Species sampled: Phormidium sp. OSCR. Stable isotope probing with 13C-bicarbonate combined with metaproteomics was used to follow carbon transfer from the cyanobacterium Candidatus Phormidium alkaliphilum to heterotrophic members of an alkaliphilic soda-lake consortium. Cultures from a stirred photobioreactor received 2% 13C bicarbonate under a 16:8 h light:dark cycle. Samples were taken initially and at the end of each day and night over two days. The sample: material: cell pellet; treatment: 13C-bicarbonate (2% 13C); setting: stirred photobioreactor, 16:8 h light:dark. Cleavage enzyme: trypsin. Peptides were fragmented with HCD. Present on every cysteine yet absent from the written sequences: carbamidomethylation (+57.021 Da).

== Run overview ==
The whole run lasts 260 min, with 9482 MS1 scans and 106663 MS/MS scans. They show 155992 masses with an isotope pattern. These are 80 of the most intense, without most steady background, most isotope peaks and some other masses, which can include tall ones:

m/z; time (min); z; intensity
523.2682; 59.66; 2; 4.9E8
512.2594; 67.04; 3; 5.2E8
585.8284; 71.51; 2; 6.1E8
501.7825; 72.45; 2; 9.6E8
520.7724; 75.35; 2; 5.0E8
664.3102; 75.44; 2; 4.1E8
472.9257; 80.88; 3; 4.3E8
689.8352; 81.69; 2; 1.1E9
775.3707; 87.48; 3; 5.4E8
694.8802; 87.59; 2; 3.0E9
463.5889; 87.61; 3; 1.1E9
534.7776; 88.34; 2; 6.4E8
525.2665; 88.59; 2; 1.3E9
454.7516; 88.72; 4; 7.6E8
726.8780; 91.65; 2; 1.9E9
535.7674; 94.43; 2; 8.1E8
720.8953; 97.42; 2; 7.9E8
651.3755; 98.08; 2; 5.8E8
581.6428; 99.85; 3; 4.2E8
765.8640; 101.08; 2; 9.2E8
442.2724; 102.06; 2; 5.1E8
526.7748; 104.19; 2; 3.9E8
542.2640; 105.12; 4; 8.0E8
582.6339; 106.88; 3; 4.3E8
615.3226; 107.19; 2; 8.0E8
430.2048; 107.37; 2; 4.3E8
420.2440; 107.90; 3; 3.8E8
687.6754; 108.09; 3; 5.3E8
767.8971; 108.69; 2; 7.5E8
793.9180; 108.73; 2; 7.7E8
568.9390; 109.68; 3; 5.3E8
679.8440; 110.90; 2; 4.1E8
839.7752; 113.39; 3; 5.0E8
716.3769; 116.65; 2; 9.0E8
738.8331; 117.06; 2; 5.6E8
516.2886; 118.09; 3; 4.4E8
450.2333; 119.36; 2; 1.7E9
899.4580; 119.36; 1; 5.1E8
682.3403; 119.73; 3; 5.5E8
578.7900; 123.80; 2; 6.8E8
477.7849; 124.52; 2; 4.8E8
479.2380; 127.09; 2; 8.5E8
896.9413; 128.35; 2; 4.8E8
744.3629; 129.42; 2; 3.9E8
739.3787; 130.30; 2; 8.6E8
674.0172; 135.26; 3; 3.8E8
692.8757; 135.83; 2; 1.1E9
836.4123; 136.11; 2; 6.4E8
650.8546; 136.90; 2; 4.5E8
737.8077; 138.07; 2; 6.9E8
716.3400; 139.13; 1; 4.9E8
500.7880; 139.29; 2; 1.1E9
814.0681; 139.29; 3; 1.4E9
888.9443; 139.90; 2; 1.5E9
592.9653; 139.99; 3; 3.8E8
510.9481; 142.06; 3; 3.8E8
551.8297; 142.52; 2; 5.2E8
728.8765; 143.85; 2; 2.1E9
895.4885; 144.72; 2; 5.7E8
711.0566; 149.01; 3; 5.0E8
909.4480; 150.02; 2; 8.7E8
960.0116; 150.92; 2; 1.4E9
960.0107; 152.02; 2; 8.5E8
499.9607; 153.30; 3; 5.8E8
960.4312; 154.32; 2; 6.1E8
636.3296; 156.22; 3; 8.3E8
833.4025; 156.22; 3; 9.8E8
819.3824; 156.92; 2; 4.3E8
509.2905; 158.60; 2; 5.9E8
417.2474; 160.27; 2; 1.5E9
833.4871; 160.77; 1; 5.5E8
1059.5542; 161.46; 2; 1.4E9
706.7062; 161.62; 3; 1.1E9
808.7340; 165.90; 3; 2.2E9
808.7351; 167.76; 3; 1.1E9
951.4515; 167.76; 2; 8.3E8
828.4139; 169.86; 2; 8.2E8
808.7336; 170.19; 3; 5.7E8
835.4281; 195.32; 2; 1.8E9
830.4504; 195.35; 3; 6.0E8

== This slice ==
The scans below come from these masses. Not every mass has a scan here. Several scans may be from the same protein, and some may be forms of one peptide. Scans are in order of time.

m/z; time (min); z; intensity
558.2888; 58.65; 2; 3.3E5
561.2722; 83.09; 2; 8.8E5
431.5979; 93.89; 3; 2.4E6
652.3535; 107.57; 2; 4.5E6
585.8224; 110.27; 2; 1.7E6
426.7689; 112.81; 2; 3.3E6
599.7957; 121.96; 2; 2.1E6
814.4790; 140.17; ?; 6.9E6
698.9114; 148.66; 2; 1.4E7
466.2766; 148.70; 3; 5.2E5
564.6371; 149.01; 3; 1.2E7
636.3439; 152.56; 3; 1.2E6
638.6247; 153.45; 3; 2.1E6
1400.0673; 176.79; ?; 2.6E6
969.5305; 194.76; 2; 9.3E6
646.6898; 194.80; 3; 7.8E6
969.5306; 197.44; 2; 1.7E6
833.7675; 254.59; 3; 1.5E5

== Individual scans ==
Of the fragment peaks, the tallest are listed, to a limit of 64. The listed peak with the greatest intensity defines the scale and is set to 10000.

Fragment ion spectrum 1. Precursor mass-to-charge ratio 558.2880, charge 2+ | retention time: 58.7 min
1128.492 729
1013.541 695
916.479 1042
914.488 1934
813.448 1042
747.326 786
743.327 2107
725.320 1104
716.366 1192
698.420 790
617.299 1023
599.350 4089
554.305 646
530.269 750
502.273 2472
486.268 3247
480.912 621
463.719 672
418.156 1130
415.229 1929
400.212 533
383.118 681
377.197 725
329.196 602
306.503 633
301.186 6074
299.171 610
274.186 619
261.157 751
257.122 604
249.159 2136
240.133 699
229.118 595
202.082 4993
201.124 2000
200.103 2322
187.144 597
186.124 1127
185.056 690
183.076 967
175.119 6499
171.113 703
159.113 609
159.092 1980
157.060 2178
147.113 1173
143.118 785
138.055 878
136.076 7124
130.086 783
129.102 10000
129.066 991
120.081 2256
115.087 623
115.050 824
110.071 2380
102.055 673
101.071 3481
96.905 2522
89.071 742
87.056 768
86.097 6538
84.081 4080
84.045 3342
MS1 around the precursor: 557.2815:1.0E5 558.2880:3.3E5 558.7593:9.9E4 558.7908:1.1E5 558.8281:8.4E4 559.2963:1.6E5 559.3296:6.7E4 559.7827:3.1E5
Peak annotations:
147.113	y1
301.186	y3
415.229	y4
486.268	y5
599.350	y6
698.420	y7
813.448	y8
914.488	y9
202.082	b2
418.156	b4
129.102	y1-H2O
130.086	y1-NH3
186.124	y2-H2O
185.056	b2-NH3
299.171	int IAN
84.081	immonium K-NH3
86.097	immonium L/I
87.056	immonium N
Best hit: SNTDVIANPGK - very high

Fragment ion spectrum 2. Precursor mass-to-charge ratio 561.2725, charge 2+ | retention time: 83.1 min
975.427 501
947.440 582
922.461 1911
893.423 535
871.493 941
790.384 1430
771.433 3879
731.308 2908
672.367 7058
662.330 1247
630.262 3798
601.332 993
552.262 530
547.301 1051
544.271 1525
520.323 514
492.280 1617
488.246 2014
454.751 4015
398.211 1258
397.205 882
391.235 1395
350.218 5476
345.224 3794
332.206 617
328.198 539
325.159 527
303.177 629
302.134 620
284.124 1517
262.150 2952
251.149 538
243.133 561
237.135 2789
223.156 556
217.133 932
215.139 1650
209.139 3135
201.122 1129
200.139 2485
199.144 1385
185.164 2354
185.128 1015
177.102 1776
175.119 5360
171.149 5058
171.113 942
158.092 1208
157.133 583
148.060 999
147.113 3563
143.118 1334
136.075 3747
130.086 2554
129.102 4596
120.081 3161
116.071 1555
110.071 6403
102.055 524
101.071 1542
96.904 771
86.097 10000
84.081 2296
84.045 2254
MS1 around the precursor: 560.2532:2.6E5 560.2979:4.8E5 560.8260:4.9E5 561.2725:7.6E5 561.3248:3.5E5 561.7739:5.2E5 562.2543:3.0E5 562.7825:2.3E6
Peak annotations:
147.113	y1
391.235	y3
492.280	y4
630.262	b5
731.308	b6
975.427	b8
129.102	y1-H2O
130.086	y1-NH3
947.440	a8
552.262	precursor-H2O^2+
84.081	immonium K-NH3
120.081	immonium F
Best hit: RDWGDTPFK - high

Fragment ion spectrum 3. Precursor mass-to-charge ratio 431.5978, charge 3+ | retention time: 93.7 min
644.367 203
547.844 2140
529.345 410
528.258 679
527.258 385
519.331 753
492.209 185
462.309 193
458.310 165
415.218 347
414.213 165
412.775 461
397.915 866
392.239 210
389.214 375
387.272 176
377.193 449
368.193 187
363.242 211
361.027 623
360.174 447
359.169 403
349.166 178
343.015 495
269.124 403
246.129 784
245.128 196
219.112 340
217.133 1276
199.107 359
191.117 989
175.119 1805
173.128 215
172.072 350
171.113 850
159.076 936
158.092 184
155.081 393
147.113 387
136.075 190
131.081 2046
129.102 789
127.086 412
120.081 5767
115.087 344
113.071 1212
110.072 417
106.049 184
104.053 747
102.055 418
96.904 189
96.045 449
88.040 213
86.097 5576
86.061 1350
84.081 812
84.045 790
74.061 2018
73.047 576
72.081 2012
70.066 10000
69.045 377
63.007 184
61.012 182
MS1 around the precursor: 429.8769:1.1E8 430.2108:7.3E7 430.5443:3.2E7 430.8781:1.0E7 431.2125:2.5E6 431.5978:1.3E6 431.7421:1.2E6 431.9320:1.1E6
Peak annotations:
175.119	y1
363.242	y6^2+
412.775	y7^2+
462.309	y8^2+
519.331	y9^2+
547.844	y10^2+
397.915	y11^3+
199.107	b2
158.092	y1-NH3
74.061	a1
171.113	a2
127.086	int PG-CO
155.081	int PG
172.072	int GN
269.124	int PGN
368.193	int PGNV
70.066	immonium P
72.081	immonium V
86.097	immonium L/I
Best hit: TPGNVVALRPLR - very high

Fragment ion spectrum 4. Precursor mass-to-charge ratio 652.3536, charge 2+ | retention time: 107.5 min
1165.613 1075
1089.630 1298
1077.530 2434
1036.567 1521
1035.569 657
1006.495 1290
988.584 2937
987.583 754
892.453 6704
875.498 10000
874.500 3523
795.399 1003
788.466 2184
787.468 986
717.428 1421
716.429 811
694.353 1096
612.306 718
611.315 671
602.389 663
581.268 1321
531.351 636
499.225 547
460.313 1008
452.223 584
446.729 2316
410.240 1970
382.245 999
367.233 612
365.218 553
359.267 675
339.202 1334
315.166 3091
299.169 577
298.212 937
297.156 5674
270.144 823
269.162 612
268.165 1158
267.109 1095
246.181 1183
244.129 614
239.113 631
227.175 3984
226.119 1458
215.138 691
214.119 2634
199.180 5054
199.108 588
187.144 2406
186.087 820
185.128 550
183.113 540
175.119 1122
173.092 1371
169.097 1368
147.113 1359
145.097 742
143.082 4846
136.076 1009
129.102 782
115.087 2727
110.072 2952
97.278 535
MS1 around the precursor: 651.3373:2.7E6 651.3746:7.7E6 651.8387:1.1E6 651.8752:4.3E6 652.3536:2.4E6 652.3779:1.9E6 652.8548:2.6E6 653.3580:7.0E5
Peak annotations:
175.119	y1
452.223	y3
581.268	y4
694.353	y5
795.399	y6
892.453	y7
446.729	y7^2+
1006.495	y8
1077.530	y9
227.175	b2
298.212	b3
199.180	a2
299.169	int LAN
136.076	immonium Y
Best hit: LLANPTIENYR - very high
Looks chimeric with: AAATISANAATIVK (2+, m/z 651.37): b2 143.082, y1 147.113, b3 214.119, y2 246.181, b4 315.166, y3 359.267, y4 460.313, y5 531.351, y6 602.389, y7 716.429, y8 787.468, y9 874.500, y10 987.583

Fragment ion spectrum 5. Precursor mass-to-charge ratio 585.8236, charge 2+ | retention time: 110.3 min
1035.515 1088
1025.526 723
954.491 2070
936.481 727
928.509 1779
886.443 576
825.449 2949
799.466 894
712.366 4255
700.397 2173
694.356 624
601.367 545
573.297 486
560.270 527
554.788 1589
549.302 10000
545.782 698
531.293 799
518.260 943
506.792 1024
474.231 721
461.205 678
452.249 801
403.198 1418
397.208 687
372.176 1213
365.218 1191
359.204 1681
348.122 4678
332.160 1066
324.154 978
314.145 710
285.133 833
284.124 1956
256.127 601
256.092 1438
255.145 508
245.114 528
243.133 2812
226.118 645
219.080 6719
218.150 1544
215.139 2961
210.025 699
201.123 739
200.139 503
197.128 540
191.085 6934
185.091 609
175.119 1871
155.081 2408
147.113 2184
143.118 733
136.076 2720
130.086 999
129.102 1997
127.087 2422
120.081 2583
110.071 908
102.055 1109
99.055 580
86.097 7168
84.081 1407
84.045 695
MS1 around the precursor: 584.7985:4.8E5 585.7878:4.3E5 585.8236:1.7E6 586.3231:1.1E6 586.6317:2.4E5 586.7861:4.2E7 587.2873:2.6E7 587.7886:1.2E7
Peak annotations:
175.119	y1
359.204	y3
474.231	y4
700.397	y6
799.466	y7
928.509	y8
243.133	b2
372.176	b3
255.145	y2-NH3
215.139	a2
84.045	immonium E-H2O
86.097	immonium L/I
102.055	immonium E
Best hit: IEEVILDSPR - very high
Looks chimeric with: M[+15.9949]AELYPSFAK (2+, m/z 586.79): y1 147.113, y2 218.150, b2 219.080, b3 348.122, y3 365.218, y4 452.249, b4 461.205, y5 549.302, y6 712.366, y7 825.449, y8 954.491, y9 1025.526

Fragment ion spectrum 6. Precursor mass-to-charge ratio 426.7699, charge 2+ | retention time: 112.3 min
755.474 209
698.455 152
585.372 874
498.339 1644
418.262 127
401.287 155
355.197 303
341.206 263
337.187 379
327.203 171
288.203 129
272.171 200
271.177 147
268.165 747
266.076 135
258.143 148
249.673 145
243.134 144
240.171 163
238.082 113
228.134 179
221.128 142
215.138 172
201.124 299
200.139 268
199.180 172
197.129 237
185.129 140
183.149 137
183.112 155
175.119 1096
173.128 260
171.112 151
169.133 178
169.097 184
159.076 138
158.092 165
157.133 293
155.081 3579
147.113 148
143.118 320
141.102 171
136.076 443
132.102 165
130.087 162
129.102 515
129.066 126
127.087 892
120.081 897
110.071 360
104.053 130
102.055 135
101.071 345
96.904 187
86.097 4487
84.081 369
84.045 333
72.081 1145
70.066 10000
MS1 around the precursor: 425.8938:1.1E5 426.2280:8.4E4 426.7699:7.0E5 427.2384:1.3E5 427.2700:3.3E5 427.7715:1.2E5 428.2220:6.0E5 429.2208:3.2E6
Peak annotations:
175.119	y1
288.203	y2
401.287	y3
498.339	y4
249.673	y4^2+
585.372	y5
698.455	y6
755.474	y7
155.081	b2
268.165	b3
355.197	b4
158.092	y1-NH3
271.177	y2-NH3
337.187	b4-H2O
127.087	a2
240.171	a3
327.203	a4
143.118	int GL-CO
171.112	int GL
173.128	int LS-CO
183.112	int LS-H2O
201.124	int LS
258.143	int GLS
70.066	immonium P
86.097	immonium L/I
Best hit: PGLSPLLR - very high

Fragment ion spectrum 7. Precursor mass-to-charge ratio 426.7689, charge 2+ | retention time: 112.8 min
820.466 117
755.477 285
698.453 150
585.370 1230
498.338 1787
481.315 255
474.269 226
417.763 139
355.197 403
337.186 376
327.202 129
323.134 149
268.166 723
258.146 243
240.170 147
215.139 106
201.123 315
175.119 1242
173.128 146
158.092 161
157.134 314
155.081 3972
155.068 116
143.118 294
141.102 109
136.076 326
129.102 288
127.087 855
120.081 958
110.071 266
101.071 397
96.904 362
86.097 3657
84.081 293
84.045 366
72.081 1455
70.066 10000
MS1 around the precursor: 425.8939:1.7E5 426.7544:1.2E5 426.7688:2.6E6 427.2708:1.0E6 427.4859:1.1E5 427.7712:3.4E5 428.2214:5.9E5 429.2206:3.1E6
The same precursor as scan 6. Shared peaks include that scan's b2, b3, b4, y1, y4, y5, y6 and y7.
Peak annotations:
175.119	y1
498.338	y4
585.370	y5
698.453	y6
755.477	y7
155.081	b2
268.166	b3
355.197	b4
158.092	y1-NH3
481.315	y4-NH3
337.186	b4-H2O
127.087	a2
240.170	a3
327.202	a4
417.763	precursor-H2O^2+
173.128	int LS-CO
201.123	int LS
258.146	int GLS
70.066	immonium P
86.097	immonium L/I
Best hit: PGLSPLLR - very high

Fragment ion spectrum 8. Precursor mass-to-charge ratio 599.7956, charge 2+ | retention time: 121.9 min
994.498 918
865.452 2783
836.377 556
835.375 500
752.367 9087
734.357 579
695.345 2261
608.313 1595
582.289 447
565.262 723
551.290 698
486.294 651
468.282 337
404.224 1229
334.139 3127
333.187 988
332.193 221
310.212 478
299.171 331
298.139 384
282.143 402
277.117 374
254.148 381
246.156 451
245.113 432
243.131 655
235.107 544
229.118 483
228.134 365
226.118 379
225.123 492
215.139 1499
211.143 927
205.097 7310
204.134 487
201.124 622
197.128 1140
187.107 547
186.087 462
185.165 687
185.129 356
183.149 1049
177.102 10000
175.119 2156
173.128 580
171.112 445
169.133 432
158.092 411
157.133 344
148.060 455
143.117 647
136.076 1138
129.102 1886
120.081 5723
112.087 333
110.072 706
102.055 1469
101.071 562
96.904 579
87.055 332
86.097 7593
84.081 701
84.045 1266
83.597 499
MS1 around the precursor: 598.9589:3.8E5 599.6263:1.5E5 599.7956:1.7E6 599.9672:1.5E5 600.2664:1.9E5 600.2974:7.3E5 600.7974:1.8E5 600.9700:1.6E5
Peak annotations:
175.119	y1
333.187	y3
404.224	y4
551.290	y5
608.313	y6
695.345	y7
752.367	y8
865.452	y9
994.498	y10
205.097	b2
334.139	b3
158.092	y1-NH3
734.357	y8-H2O
177.102	a2
143.117	int IG-CO
171.112	int IG
215.139	int EI-CO
225.123	int EI-H2O
243.131	int EI
277.117	int FE
84.045	immonium E-H2O
86.097	immonium L/I
102.055	immonium E
112.087	immonium R-NH3
120.081	immonium F
Best hit: GFEIGSGFAGTR - very high

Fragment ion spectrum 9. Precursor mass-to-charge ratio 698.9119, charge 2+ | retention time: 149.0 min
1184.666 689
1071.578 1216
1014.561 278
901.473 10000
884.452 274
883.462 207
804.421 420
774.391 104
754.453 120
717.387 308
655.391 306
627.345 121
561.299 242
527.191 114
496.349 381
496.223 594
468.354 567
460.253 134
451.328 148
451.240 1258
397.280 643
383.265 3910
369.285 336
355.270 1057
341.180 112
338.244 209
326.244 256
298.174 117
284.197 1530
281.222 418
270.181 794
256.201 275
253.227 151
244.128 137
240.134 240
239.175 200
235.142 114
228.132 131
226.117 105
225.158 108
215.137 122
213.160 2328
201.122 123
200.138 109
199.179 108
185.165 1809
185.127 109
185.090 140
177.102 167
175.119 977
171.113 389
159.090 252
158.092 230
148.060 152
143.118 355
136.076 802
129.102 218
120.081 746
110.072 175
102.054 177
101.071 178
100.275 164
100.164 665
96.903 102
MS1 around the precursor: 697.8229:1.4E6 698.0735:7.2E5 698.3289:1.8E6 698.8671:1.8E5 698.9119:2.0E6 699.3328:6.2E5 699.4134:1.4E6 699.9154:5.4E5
Peak annotations:
175.119	y1
460.253	y4
561.299	y5
717.387	y7
804.421	y8
901.473	y9
451.240	y9^2+
1014.561	y10
1071.578	y11
1184.666	y12
213.160	b2
326.244	b3
383.265	b4
496.349	b5
158.092	y1-NH3
883.462	y9-H2O
884.452	y9-NH3
185.165	a2
355.270	a4
468.354	a5
143.118	int IG-CO
171.113	int IG
185.090	int PS
201.122	int VT
226.117	int SGV-H2O
244.128	int SGV
270.181	int VIG
284.197	int IGI
298.174	int IPS
341.180	int PSGV
102.054	immonium E
Best hit: IVIGIPSGVTGVER - very high

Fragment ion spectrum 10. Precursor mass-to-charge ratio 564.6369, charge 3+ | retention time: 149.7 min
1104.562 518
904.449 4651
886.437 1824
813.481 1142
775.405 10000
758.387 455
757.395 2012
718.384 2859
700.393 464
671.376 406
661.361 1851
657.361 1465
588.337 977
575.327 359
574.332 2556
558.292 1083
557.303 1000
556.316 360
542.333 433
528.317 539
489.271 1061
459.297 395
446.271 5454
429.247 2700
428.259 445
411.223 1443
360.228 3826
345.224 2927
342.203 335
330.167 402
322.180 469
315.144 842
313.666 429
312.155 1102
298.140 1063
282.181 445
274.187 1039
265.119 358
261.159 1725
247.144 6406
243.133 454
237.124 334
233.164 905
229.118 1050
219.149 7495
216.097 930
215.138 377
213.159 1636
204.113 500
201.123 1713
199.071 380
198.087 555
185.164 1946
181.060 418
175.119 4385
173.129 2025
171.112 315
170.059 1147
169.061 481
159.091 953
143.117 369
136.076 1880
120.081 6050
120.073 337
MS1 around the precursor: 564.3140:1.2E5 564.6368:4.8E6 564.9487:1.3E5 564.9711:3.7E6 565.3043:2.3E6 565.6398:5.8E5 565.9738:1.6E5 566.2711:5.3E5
Peak annotations: none
Best hit: unknown

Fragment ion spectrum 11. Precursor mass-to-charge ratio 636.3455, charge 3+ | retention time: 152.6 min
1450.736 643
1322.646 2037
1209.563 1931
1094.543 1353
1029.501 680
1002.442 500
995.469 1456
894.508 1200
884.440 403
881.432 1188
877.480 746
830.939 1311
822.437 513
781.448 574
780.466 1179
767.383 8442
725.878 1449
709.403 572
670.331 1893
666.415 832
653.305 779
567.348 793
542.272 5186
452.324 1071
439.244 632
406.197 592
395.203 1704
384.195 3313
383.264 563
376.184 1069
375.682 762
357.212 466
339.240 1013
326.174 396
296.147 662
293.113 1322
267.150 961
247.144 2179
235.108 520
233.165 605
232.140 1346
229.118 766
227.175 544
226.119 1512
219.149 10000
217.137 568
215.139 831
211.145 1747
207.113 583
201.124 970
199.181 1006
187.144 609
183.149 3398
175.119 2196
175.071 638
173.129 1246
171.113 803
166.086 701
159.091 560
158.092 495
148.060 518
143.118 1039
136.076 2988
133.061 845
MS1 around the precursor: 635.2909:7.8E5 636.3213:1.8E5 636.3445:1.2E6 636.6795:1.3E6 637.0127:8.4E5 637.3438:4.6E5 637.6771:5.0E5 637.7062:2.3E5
Peak annotations:
175.119	y1
232.140	y2
395.203	y3
542.272	y4
670.331	y5
767.383	y6
384.195	y6^2+
881.432	y7
995.469	y8
1094.543	y9
1209.563	y10
1322.646	y11
1450.736	y12
725.878	y12^2+
830.939	y14^2+
247.144	b2
158.092	y1-NH3
653.305	y5-NH3
375.682	y6-NH3^2+
822.437	y14-NH3^2+
219.149	a2
183.149	int PI-CO
201.124	int LD-CO
211.145	int PI
226.119	int PQ
229.118	int LD
339.240	int PIK
357.212	int KLD
452.324	int PIKL
567.348	int PIKLD
666.415	int PIKLDV
136.076	immonium Y
Best hit: VFPIKLDVNNPQFYGR - very high

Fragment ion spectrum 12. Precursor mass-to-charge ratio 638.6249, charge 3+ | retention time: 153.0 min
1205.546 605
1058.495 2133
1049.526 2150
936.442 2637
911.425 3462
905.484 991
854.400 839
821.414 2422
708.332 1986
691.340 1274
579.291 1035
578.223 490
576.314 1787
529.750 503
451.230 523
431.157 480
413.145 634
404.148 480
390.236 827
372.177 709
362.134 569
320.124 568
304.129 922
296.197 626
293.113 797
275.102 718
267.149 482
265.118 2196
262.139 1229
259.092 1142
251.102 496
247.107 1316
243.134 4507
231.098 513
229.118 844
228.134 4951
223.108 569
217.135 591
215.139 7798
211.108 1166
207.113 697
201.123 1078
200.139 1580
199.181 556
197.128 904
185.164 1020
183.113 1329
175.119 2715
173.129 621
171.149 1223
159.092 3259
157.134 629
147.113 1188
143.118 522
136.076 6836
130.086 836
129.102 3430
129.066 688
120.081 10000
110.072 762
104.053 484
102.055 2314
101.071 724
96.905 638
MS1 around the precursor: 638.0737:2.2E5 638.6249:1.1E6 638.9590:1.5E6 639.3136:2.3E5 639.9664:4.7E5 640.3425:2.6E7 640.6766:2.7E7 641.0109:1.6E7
Peak annotations:
147.113	y1
262.139	y2
390.236	y3
576.314	y4
691.340	y5
854.400	y6
911.425	y7
1058.495	y8
529.750	y8^2+
243.134	b2
372.177	b3
129.102	y1-H2O
130.086	y1-NH3
215.139	a2
223.108	int YS-CO
231.098	int EE-CO
251.102	int YS
259.092	int EE
265.118	int EY-CO
275.102	int EY-H2O
293.113	int EY
102.055	immonium E
120.081	immonium F
136.076	immonium Y
159.092	immonium W
Best hit: LEEYSSFFGYDWKDK - very high

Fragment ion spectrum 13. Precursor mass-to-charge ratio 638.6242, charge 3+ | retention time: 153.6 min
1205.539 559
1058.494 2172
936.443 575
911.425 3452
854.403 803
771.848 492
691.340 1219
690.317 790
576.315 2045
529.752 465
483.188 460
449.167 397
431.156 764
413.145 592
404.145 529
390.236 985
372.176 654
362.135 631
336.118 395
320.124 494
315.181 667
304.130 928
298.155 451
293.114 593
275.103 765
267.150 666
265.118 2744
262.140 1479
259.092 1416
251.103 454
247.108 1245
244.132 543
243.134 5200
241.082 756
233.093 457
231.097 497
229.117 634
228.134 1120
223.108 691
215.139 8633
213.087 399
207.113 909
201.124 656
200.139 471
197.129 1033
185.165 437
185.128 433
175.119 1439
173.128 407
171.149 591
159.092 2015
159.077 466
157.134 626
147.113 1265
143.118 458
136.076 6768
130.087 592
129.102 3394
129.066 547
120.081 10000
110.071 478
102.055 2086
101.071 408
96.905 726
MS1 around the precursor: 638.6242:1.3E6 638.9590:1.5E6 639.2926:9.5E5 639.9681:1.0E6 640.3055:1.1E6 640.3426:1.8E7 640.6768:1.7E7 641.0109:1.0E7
Same precursor as scan 12. Shared peaks include scan 12's y2, y3, y4, y5, y6, y7, y8 and y8^2+.
Peak annotations:
147.113	y1
262.140	y2
390.236	y3
576.315	y4
691.340	y5
854.403	y6
911.425	y7
1058.494	y8
529.752	y8^2+
690.317	y11^2+
771.848	y12^2+
243.134	b2
372.176	b3
129.102	y1-H2O
130.087	y1-NH3
244.132	y2-H2O
215.139	a2
223.108	int YS-CO
231.097	int EE-CO
233.093	int YS-H2O
241.082	int EE-H2O
251.103	int YS
259.092	int EE
265.118	int EY-CO
275.103	int EY-H2O
293.114	int EY
315.181	int WK
336.118	int GYD
483.188	int FGYD
102.055	immonium E
120.081	immonium F
136.076	immonium Y
159.092	immonium W
Best hit: LEEYSSFFGYDWKDK - very high

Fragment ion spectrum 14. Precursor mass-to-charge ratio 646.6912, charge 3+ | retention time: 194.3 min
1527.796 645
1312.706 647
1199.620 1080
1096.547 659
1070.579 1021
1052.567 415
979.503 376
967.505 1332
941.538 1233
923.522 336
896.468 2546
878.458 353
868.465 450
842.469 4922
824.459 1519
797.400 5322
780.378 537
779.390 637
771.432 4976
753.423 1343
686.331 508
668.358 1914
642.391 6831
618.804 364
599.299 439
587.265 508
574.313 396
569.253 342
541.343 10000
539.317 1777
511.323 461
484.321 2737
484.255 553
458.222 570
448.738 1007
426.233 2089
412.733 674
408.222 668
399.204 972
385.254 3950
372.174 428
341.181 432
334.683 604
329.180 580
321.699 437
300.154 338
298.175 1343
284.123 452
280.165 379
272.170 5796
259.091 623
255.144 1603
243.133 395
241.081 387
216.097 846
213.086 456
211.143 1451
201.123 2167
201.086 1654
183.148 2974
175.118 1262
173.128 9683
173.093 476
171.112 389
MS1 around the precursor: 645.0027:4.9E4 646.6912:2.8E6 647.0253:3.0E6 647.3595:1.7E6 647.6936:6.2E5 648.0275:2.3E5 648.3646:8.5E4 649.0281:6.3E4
Peak annotations:
175.118	y1
272.170	y2
385.254	y3
484.321	y4
541.343	y5
642.391	y6
321.699	y6^2+
771.432	y7
842.469	y8
941.538	y9
1070.579	y10
1199.620	y11
1312.706	y12
1527.796	y14
201.123	b2
298.175	b3
255.144	y2-NH3
753.423	y7-H2O
824.459	y8-H2O
412.733	y8-H2O^2+
923.522	y9-H2O
1052.567	y10-H2O
280.165	b3-H2O
979.503	b9-H2O
173.128	a2
171.112	int VA
173.093	int AE-CO
183.148	int IP-CO
201.086	int AE
211.143	int IP
216.097	int SQ
241.081	int EE-H2O
243.133	int LE
259.091	int EE
300.154	int EVA
329.180	int ISQ
372.174	int LEE
426.233	int PISQ
458.222	int SQLE
539.317	int PISQL
668.358	int PISQLE
Best hit: SIPISQLEEVAETGVIPR - very high

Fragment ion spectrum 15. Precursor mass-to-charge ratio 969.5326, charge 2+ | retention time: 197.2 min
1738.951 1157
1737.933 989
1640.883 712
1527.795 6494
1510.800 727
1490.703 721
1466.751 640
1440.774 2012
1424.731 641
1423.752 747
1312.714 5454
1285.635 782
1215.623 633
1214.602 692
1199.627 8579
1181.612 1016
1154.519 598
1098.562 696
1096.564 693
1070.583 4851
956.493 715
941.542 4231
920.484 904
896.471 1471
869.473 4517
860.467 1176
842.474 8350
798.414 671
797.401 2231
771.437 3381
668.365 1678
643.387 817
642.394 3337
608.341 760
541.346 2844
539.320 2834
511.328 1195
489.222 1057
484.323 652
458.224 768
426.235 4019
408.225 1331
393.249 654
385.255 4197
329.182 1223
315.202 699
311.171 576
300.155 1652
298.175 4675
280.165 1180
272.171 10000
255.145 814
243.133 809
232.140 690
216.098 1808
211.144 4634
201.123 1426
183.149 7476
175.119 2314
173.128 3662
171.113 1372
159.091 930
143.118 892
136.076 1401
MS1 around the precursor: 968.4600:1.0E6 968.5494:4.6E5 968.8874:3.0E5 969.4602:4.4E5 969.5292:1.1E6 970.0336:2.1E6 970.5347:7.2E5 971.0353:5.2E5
Same neutral mass as scan 14, at another charge, but 3 min later. The peaks in common include scan 14's y6, y7, y8, y9, y10, y11, y12 and y14.
Peak annotations:
175.119	y1
272.171	y2
385.255	y3
484.323	y4
541.346	y5
642.394	y6
771.437	y7
842.474	y8
941.542	y9
1070.583	y10
1199.627	y11
1312.714	y12
1440.774	y13
1527.795	y14
1640.883	y15
1737.933	y16
869.473	y16^2+
201.123	b2
298.175	b3
255.145	y2-NH3
1181.612	y11-H2O
1423.752	y13-NH3
860.467	y16-H2O^2+
280.165	b3-H2O
393.249	b4-H2O
608.341	b6-H2O
173.128	a2
143.118	int VA-CO
171.113	int VA
183.149	int IP-CO
211.144	int IP
216.098	int SQ
243.133	int LE
300.155	int EVA
311.171	int ISQ-H2O
329.182	int ISQ
426.235	int PISQ
458.224	int SQLE
539.320	int PISQL
668.365	int PISQLE
1738.951	y16 13C
Best hit: SIPISQLEEVAETGVIPR - very high

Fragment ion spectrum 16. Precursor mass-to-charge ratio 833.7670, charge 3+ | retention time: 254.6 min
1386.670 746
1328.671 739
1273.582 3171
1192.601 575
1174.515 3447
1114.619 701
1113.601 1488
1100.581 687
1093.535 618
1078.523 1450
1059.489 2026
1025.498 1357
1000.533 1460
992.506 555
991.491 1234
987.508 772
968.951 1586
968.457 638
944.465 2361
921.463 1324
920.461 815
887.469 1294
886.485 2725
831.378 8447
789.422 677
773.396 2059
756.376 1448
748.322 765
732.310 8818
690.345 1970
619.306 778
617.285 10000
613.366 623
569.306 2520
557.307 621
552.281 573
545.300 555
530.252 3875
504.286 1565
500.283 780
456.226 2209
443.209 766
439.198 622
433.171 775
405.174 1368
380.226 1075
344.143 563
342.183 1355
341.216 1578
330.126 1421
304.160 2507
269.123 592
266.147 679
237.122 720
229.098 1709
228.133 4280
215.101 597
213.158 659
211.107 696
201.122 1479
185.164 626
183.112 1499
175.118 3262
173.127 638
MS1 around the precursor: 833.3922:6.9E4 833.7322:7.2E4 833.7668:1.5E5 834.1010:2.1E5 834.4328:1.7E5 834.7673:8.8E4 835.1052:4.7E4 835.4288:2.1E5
Peak annotations:
175.118	y1
304.160	y2
530.252	y4
617.285	y5
732.310	y6
831.378	y7
944.465	y8
1059.489	y9
1174.515	y10
1273.582	y11
1386.670	y12
228.133	b2
456.226	b4
569.306	b5
773.396	b7
886.485	b8
1113.601	b10
211.107	b2-NH3
439.198	b4-NH3
552.281	b5-NH3
756.376	b7-NH3
185.164	int LV-CO
213.158	int LV
215.101	int VD
229.098	int PM
330.126	int VDD
341.216	int LNL
342.183	int PMI
344.143	int DDI
443.209	int LVDD
Best hit: LNPMIGFLNLLVDDIVDSPEER - very high

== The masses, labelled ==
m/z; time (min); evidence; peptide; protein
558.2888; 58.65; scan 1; SNTDVIANPGK; -
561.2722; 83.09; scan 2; RDWGDTPFK; -
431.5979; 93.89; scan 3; TPGNVVALRPLR; mreB
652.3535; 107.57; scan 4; LLANPTIENYR; -
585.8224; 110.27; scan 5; IEEVILDSPR; -
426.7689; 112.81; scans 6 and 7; PGLSPLLR; -
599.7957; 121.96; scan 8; GFEIGSGFAGTR; -
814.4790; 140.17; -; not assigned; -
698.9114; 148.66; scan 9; IVIGIPSGVTGVER; mreB
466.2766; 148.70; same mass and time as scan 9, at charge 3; IVIGIPSGVTGVER; mreB
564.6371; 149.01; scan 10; not assigned; -
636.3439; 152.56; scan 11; VFPIKLDVNNPQFYGR; -
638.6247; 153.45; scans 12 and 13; LEEYSSFFGYDWKDK; -
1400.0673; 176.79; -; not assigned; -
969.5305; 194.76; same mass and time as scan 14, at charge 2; SIPISQLEEVAETGVIPR; -
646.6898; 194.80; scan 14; SIPISQLEEVAETGVIPR; -
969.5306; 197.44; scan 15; SIPISQLEEVAETGVIPR; -
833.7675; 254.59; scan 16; LNPMIGFLNLLVDDIVDSPEER; -

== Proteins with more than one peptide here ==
- Scans 3 and 9: 2 peptides of Cell shape-determining protein MreB (mreB, A0A1U7J0I1, Phormidium tenue). These scans cover residues 60-71 and 103-116 of its 344 residues.